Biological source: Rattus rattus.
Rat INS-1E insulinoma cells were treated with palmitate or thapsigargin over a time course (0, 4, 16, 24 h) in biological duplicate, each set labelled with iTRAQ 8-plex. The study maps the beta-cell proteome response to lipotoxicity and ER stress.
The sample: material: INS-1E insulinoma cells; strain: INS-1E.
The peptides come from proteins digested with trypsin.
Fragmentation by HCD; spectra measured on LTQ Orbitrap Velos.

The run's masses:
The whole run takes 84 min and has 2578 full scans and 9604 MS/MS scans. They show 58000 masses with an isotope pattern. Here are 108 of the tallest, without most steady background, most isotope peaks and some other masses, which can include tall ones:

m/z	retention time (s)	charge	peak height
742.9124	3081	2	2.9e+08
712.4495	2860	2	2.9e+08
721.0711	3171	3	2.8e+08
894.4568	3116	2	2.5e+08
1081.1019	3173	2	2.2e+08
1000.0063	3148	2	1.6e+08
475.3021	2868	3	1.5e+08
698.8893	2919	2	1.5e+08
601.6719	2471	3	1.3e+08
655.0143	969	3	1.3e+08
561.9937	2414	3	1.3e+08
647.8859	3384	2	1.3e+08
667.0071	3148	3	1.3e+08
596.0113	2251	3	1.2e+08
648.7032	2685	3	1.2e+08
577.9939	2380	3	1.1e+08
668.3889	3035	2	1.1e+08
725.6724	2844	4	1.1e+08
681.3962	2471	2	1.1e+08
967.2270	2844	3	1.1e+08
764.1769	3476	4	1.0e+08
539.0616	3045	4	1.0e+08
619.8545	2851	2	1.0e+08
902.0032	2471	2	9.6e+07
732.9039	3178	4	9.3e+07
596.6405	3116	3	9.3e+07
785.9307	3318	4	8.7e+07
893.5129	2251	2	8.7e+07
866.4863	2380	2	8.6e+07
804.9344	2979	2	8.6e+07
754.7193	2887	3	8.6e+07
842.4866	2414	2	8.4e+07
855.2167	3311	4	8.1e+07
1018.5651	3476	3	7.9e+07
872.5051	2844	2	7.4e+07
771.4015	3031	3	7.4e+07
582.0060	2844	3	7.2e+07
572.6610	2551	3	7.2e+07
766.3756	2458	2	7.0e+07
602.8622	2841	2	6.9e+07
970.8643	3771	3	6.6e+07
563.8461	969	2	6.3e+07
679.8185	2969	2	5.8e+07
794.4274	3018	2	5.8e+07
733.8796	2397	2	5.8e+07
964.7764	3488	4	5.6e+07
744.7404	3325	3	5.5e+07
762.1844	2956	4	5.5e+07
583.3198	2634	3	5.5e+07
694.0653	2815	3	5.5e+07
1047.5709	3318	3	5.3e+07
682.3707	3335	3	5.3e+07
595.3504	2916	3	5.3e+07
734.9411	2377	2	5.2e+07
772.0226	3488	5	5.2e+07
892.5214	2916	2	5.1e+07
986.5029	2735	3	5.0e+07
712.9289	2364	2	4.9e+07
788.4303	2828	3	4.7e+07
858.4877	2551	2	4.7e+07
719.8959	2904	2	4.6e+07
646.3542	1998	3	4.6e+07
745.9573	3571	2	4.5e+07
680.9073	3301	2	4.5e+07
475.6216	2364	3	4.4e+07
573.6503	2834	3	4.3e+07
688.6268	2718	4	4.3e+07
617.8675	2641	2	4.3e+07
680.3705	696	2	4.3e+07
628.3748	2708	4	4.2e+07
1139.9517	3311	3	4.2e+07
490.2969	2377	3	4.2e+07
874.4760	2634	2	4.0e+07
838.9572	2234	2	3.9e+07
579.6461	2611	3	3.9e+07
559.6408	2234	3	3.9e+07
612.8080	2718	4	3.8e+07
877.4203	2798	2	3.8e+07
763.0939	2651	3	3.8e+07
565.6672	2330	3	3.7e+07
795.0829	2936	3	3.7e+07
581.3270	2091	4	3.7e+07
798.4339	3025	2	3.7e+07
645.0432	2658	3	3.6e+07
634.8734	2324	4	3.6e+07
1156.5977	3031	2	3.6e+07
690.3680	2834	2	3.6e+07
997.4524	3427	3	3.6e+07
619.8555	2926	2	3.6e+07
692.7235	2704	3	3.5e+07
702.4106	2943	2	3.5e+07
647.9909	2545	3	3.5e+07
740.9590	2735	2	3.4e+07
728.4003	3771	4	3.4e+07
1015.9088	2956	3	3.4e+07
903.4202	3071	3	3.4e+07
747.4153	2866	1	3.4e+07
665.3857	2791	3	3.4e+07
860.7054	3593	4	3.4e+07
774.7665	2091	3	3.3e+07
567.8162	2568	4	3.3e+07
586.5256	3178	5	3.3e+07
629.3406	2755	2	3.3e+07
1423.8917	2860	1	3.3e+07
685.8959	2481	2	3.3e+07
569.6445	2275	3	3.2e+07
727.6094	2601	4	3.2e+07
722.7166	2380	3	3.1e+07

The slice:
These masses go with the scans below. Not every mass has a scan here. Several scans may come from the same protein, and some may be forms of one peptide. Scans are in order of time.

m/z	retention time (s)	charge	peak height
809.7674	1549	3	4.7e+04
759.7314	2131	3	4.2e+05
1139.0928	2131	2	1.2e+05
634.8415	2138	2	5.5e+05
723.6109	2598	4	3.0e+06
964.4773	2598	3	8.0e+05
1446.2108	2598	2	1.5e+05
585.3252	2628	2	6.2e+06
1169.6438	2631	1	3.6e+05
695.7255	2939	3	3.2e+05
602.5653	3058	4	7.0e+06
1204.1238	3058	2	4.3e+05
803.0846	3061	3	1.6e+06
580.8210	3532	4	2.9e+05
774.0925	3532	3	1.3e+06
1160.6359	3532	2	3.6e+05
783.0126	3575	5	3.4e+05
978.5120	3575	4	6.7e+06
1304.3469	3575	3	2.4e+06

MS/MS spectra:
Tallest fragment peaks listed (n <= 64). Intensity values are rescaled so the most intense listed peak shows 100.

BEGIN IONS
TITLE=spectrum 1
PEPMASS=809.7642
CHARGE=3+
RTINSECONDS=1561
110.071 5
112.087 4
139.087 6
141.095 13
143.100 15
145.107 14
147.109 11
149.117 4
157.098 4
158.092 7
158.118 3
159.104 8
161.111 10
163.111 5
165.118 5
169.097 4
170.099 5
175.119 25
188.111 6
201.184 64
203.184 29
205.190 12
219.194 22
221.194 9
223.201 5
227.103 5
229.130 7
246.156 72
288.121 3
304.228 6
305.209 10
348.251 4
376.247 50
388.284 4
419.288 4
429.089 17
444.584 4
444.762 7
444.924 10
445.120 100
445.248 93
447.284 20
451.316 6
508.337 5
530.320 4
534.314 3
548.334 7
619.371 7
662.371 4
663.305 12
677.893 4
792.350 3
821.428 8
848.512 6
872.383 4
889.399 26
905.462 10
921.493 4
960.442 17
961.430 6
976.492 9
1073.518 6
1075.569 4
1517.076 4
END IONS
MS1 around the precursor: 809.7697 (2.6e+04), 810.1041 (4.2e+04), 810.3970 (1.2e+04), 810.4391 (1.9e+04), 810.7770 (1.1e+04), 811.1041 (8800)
Marked peaks:
- 112.087: imm R-NH3
- 158.092: y1-NH3
- 175.119: y1
- 229.130: y2-NH3
- 246.156: y2
- 305.209: tag ion
- 348.251: a1
- 376.247: b1
- 419.288: a2
- 447.284: b2
- 530.320: b3-H2O
- 548.334: b3
- 619.371: b4
- 663.305: y6
- 677.893: b8^2
- 792.350: y7
- 821.428: b6
- 872.383: y8-NH3
- 889.399: y8
- 960.442: y9
- 961.430: y9 isotope
- 1073.518: y10
Candidates, best first:
1. [+304.2054]-AATASDTK[+304.2054]LAPETSNDAR: confident
Protein: APC membrane recruitment protein 2 (Amer2, A0A0G2JWK6, Rattus norvegicus)

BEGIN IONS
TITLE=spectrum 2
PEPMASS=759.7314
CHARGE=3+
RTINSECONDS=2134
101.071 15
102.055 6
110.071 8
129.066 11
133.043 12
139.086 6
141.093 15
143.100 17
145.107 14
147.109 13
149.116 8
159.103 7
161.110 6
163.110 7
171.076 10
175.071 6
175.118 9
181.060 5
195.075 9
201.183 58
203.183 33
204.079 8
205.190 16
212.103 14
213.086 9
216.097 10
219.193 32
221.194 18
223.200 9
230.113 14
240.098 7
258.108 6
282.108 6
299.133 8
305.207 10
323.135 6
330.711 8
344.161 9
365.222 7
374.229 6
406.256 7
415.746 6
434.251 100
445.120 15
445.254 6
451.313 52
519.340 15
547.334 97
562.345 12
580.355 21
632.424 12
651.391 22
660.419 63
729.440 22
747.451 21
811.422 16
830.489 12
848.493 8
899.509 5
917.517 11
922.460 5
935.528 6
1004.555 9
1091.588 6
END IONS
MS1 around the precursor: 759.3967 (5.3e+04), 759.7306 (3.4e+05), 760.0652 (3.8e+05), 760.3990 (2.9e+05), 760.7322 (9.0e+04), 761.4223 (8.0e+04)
Marked peaks:
- 101.071: imm Q
- 102.055: imm E
- 133.043: imm C(cam)
- 175.071: internal SS
- 212.103: internal QT-H2O
- 216.097: internal SQ
- 230.113: internal QT
- 305.207: tag ion
- 406.256: a1
- 434.251: b1
- 451.313: y1
- 519.340: a2
- 547.334: b2
- 562.345: y2-H2O
- 580.355: y2
- 632.424: a3
- 651.391: y3
- 660.419: b3
- 729.440: b4-H2O
- 747.451: b4
- 811.422: y4
- 830.489: b5-H2O
- 848.493: b5
- 917.517: b6-H2O
- 922.460: y14^2
- 935.528: b6
- 1004.555: b7-H2O
- 1091.588: b8-H2O
Candidates, best first:
1. [+304.2054]-ELLSTSSSQTQC[+57.0215]AEK[+304.2054]: confident
Protein: WD repeat-containing protein 91 (Wdr91, B2RYI0, Rattus norvegicus)

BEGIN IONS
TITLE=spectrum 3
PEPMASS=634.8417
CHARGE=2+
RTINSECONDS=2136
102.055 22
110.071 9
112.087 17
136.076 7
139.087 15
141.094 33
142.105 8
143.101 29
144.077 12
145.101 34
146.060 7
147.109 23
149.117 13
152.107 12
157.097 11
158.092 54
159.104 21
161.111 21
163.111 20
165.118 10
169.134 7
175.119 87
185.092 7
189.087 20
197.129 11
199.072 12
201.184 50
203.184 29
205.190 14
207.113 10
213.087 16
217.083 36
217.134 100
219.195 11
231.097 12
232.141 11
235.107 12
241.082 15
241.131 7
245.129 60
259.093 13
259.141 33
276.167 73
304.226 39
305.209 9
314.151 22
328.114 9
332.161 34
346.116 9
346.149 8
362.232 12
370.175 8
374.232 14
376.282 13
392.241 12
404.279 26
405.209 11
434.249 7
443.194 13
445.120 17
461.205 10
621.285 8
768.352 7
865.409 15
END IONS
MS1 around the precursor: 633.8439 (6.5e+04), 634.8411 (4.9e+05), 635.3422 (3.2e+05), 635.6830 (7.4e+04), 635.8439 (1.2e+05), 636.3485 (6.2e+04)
Marked peaks:
- 102.055: imm E
- 112.087: imm R-NH3
- 158.092: y1-NH3
- 175.119: y1
- 259.141: y2-NH3
- 276.167: y2
- 305.209: tag ion
- 314.151: internal PFS-H2O
- 332.161: internal PFS
- 376.282: a1
- 404.279: b1
- 405.209: y3
- 461.205: internal PFSE
- 621.285: y5
- 768.352: y6
- 865.409: y7
Candidates, best first:
1. [+304.2054]-VPFSEETR: confident
Protein: Phosphatidylinositol 4-kinase type 2-beta (Pi4k2b, Q5XIL2, Rattus norvegicus)

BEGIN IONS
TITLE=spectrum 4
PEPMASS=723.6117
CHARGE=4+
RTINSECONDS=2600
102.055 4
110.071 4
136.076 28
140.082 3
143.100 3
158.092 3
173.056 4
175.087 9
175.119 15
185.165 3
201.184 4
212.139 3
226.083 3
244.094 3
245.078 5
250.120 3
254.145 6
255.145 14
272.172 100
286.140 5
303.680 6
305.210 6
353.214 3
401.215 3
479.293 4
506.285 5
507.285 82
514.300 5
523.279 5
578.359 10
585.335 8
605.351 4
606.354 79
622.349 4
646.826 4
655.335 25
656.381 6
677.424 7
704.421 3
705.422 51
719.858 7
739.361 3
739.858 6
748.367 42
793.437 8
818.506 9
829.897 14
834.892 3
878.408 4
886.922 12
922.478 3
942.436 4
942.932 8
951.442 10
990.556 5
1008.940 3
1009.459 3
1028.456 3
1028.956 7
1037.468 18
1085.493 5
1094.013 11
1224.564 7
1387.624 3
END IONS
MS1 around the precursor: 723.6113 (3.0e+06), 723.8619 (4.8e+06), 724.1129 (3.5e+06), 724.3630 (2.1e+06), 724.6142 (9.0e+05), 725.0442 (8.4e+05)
Marked peaks:
- 102.055: imm E
- 110.071: imm H
- 136.076: imm Y
- 158.092: y1-NH3
- 173.056: internal GD
- 175.119: y1
- 226.083: internal EN-H2O
- 244.094: internal EN
- 245.078: internal DE
- 255.145: y2-NH3
- 272.172: y2
- 286.140: internal IGD
- 305.210: tag ion
- 401.215: y3
- 479.293: a1
- 507.285: b1
- 514.300: y4
- 578.359: a2
- 585.335: y5
- 606.354: b2
- 646.826: y12-NH3^2
- 655.335: y12^2
- 656.381: y6
- 677.424: a3
- 705.422: b3
- 719.858: y13^2
- 739.361: y14-H2O^2
- 739.858: y14-NH3^2
- 748.367: y14^2
- 793.437: y7
- 818.506: b4
- 829.897: y15^2
- 878.408: y16-NH3^2
- 886.922: y16^2
- 922.478: y8
- 942.436: y17-H2O^2
- 942.932: y17-NH3^2
- 951.442: y17^2
- 990.556: b6
- 1008.940: y18^2
- 1009.459: y18^2 isotope
- 1028.456: y19-H2O^2
- 1028.956: y19-NH3^2
- 1037.468: y19^2
- 1085.493: y20-NH3^2
- 1094.013: y20^2
Candidates, best first:
1. [+304.2054]-W[+15.9949]VVIGDENYGEGSSREHAALEPR: fairly confident
Protein: Aconitate hydratase, mitochondrial (Aco2, Q9ER34, Rattus norvegicus)

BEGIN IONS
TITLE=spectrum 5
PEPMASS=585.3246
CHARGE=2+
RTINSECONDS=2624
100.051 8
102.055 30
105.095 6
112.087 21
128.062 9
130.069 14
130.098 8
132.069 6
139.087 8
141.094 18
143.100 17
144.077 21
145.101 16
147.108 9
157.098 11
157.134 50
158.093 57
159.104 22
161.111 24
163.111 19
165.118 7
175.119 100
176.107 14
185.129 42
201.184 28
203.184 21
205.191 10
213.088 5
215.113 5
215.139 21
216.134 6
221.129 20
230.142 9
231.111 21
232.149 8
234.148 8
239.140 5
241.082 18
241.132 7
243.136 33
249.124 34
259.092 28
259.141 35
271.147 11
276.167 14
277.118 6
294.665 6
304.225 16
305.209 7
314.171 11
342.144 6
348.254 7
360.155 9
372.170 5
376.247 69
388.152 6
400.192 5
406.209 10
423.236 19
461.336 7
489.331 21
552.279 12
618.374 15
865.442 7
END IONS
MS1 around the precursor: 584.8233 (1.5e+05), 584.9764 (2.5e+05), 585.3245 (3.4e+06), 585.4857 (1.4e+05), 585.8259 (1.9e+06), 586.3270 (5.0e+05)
Marked peaks:
- 102.055: imm E
- 112.087: imm R-NH3
- 158.093: y1-NH3
- 175.119: y1
- 259.141: y2-NH3
- 276.167: y2
- 305.209: tag ion
- 348.254: a1
- 376.247: b1
- 406.209: y3-NH3
- 423.236: y3
- 461.336: a2
- 489.331: b2
- 552.279: y4
- 618.374: b3
Candidates, best first:
1. [+304.2054]-ALEEFTR: confident
Protein: Dehydrogenase/reductase SDR family member 7B (Dhrs7b, Q5RJY4, Rattus norvegicus)

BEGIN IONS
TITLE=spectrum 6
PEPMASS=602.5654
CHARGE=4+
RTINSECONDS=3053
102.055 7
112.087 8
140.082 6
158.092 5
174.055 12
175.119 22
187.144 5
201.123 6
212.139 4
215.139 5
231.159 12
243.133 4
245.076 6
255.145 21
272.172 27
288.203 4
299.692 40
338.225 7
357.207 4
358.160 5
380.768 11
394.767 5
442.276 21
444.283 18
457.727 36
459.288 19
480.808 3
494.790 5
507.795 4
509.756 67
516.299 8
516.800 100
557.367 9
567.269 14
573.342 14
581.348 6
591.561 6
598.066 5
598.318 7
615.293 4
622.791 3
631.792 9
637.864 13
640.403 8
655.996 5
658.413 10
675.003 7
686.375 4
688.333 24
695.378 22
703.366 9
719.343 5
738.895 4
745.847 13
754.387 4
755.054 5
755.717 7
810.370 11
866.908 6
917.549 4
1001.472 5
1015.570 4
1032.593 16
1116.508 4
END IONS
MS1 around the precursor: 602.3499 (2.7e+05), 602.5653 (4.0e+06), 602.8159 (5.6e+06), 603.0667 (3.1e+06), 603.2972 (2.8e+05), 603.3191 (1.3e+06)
Marked peaks:
- 102.055: imm E
- 112.087: imm R-NH3
- 158.092: y1-NH3
- 175.119: y1
- 187.144: internal LT-CO
- 215.139: internal LT
- 231.159: b1^2
- 243.133: internal LE
- 245.076: internal ED
- 255.145: y2-NH3
- 272.172: y2
- 299.692: y5^2
- 338.225: b3^2
- 357.207: y6^2
- 358.160: internal LED
- 394.767: b4^2
- 442.276: y4
- 457.727: y7-NH3^2
- 459.288: b5^2
- 507.795: b6-H2O^2
- 509.756: y8^2
- 516.800: b6^2
- 557.367: b2-NH3
- 567.269: y9^2
- 573.342: b7^2
- 581.348: y5-NH3
- 598.066: precursor-H2O^4
- 598.318: precursor-H2O^4 isotope
- 622.791: y10-H2O^2
- 631.792: y10^2
- 637.864: b8^2
- 655.996: b13^3
- 658.413: b3-NH3
- 675.003: b14^3
- 686.375: b9-H2O^2
- 688.333: y11^2
- 695.378: b9^2
- 738.895: b10^2
- 745.847: y12^2
- 810.370: y13^2
- 866.908: y14^2
- 1001.472: y8-NH3
- 1015.570: b6-NH3
- 1032.593: b6
- 1116.508: y9-NH3
Candidates, best first:
1. [+304.2054]-RLTLEDLEDSW[+31.9898]DRGIPR: fairly confident
Protein: Pre-mRNA-processing-splicing factor 8 (Prpf8, G3V6H2, Rattus norvegicus)

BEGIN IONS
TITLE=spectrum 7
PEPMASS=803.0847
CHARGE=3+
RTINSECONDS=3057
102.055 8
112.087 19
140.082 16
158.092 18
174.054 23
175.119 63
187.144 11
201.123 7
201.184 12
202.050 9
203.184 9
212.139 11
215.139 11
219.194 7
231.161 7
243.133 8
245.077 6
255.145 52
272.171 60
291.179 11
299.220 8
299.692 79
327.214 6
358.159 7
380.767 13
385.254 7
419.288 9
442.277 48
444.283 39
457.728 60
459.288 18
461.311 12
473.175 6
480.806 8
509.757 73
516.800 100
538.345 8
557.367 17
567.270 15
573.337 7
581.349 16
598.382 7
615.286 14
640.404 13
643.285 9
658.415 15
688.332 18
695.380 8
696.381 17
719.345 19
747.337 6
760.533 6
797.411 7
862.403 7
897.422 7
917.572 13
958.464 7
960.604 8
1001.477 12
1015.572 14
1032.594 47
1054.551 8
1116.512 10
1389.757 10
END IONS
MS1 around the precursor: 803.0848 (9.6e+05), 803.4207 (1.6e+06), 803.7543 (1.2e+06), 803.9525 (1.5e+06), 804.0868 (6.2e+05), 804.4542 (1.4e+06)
The same neutral mass as scan 6, in a different charge state and at about the same time. Shared peaks include that scan's b9^2, y1, y2, y4, y5^2, y8^2, y9^2 and y11^2.
Marked peaks:
- 102.055: imm E
- 112.087: imm R-NH3
- 158.092: y1-NH3
- 175.119: y1
- 187.144: internal LT-CO
- 215.139: internal LT
- 231.161: b1^2
- 243.133: internal LE
- 245.077: internal ED
- 255.145: y2-NH3
- 272.171: y2
- 291.179: y5-NH3^2
- 299.692: y5^2
- 327.214: internal RGI
- 358.159: internal LED
- 385.254: y3
- 442.277: y4
- 457.728: y7-NH3^2
- 459.288: b5^2
- 461.311: b1
- 509.757: y8^2
- 516.800: b6^2
- 557.367: b2-NH3
- 567.270: y9^2
- 573.337: b7^2
- 581.349: y5-NH3
- 598.382: y5
- 658.415: b3-NH3
- 688.332: y11^2
- 695.380: b9^2
- 696.381: y6-NH3
- 797.411: precursor-NH3^3
- 917.572: b5
- 1001.477: y8-NH3
- 1015.572: b6-NH3
- 1032.594: b6
- 1116.512: y9-NH3
- 1389.757: b9
Candidates, best first:
1. [+304.2054]-RLTLEDLEDSW[+31.9898]DRGIPR: fairly confident
Protein: Pre-mRNA-processing-splicing factor 8 (Prpf8, G3V6H2, Rattus norvegicus)

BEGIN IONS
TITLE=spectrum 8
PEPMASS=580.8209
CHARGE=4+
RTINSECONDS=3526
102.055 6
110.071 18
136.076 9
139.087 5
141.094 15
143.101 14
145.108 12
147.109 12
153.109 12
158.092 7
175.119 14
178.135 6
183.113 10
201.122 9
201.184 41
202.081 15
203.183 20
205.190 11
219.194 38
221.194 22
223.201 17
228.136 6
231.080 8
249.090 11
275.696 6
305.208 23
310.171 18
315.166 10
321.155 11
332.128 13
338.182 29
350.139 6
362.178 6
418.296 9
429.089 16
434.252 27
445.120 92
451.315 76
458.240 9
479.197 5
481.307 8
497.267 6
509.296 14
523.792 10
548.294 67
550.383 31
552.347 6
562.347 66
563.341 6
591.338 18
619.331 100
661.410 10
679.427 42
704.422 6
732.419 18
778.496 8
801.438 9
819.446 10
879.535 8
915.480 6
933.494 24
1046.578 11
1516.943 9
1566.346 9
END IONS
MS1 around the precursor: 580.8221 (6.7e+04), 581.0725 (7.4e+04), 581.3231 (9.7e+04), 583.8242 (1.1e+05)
Marked peaks:
- 102.055: imm E
- 275.696: y2^2
- 305.208: tag ion
- 315.166: internal LSN
- 332.128: internal TM[+15.9949]T-H2O
- 350.139: internal TM[+15.9949]T
- 434.252: b1
- 451.315: y1
- 548.294: b2
- 550.383: y2
- 591.338: a3
- 619.331: b3
- 661.410: y3-H2O
- 679.427: y3
- 704.422: a4
- 732.419: b4
- 778.496: y4
- 801.438: b5-H2O
- 819.446: b5
- 879.535: y5
- 915.480: b6-H2O
- 933.494: b6
- 1046.578: b7
Candidates, best first:
1. [+304.2054]-ENALSNLFTM[+15.9949]TVEVK[+304.2054]: confident
Protein: Transmembrane protein 87A (Predicted) (Tmem87a, A6HPI7, Rattus norvegicus)

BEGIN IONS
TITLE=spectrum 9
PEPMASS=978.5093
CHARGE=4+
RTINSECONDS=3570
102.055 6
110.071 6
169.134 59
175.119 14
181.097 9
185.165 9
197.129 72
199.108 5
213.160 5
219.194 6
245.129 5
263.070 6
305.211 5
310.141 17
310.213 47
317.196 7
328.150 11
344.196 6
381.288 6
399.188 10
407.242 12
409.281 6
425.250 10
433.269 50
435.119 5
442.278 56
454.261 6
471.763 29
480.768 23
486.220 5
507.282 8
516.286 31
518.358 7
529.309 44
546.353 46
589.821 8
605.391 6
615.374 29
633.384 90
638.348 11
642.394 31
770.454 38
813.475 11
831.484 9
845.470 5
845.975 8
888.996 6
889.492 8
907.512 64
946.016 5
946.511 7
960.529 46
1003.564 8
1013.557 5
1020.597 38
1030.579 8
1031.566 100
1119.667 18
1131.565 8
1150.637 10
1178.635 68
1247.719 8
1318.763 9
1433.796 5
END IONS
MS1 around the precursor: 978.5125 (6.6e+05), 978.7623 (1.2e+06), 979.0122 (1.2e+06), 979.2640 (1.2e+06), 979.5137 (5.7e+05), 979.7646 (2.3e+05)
Marked peaks:
- 102.055: imm E
- 110.071: imm H
- 169.134: internal PV-CO
- 175.119: y1
- 181.097: internal PT-H2O
- 185.165: internal VL-CO
- 197.129: internal PV
- 199.108: internal PT
- 213.160: internal VL
- 245.129: internal FP
- 263.070: internal DM[+15.9949]
- 305.211: tag ion
- 310.141: internal PTE-H2O
- 310.213: internal PVL
- 328.150: internal PTE
- 344.196: internal FPV
- 399.188: internal PTEA
- 409.281: internal PVLV
- 425.250: y4-NH3
- 433.269: b1
- 435.119: internal GDM[+15.9949]D
- 442.278: y4
- 454.261: y8^2
- 518.358: a2
- 529.309: y5
- 546.353: b2
- 605.391: a3
- 615.374: b3-H2O
- 633.384: b3
- 642.394: y6
- 770.454: y7
- 813.475: b5-H2O
- 831.484: b5
- 845.470: y16^2
- 845.975: y16^2 isotope
- 888.996: y17^2
- 889.492: y8-H2O
- 907.512: y8
- 946.016: y18^2
- 946.511: y18^2 isotope
- 960.529: b6
- 1003.564: a7
- 1013.557: b7-H2O
- 1020.597: y9
- 1031.566: b7
- 1119.667: y10
- 1150.637: a8
- 1178.635: b8
- 1247.719: y11
- 1318.763: y12
Candidates, best first:
1. [+304.2054]-QLSPTEAFPVLVGDM[+15.9949]DNSGSLNAQVIHQLSPGLR: confident
Protein: Mitochondrial import receptor subunit TOM40 homolog (Tomm40, Q75Q40, Rattus norvegicus)

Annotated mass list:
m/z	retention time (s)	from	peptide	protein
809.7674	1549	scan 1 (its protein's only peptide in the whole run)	[+304.2054]-AATASDTK[+304.2054]LAPETSNDAR	Amer2 (rests on one peptide)
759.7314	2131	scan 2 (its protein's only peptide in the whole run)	[+304.2054]-ELLSTSSSQTQC[+57.0215]AEK[+304.2054]	Wdr91 (rests on one peptide)
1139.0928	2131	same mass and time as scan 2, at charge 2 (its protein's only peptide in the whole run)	[+304.2054]-ELLSTSSSQTQC[+57.0215]AEK[+304.2054]	Wdr91 (rests on one peptide)
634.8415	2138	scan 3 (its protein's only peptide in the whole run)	[+304.2054]-VPFSEETR	Pi4k2b (rests on one peptide)
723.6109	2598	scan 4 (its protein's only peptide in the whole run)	[+304.2054]-W[+15.9949]VVIGDENYGEGSSREHAALEPR	Aco2 (rests on one peptide)
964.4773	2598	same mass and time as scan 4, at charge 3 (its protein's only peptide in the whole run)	[+304.2054]-W[+15.9949]VVIGDENYGEGSSREHAALEPR	Aco2 (rests on one peptide)
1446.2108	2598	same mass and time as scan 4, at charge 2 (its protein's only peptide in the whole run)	[+304.2054]-W[+15.9949]VVIGDENYGEGSSREHAALEPR	Aco2 (rests on one peptide)
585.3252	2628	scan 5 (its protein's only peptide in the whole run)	[+304.2054]-ALEEFTR	Dhrs7b (rests on one peptide)
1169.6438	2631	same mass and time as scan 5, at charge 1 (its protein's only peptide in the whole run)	[+304.2054]-ALEEFTR	Dhrs7b (rests on one peptide)
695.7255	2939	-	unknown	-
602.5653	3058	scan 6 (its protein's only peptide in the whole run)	[+304.2054]-RLTLEDLEDSW[+31.9898]DRGIPR	Prpf8 (rests on one peptide)
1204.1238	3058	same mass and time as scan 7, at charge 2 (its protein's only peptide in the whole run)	[+304.2054]-RLTLEDLEDSW[+31.9898]DRGIPR	Prpf8 (rests on one peptide)
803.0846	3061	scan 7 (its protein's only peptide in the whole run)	[+304.2054]-RLTLEDLEDSW[+31.9898]DRGIPR	Prpf8 (rests on one peptide)
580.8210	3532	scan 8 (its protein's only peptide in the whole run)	[+304.2054]-ENALSNLFTM[+15.9949]TVEVK[+304.2054]	Tmem87a (rests on one peptide)
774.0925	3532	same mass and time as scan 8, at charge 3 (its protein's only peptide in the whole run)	[+304.2054]-ENALSNLFTM[+15.9949]TVEVK[+304.2054]	Tmem87a (rests on one peptide)
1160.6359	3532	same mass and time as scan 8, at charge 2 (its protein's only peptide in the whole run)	[+304.2054]-ENALSNLFTM[+15.9949]TVEVK[+304.2054]	Tmem87a (rests on one peptide)
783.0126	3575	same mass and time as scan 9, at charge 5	[+304.2054]-QLSPTEAFPVLVGDM[+15.9949]DNSGSLNAQVIHQLSPGLR	Tomm40
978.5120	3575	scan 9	[+304.2054]-QLSPTEAFPVLVGDM[+15.9949]DNSGSLNAQVIHQLSPGLR	Tomm40
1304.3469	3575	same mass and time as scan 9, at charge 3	[+304.2054]-QLSPTEAFPVLVGDM[+15.9949]DNSGSLNAQVIHQLSPGLR	Tomm40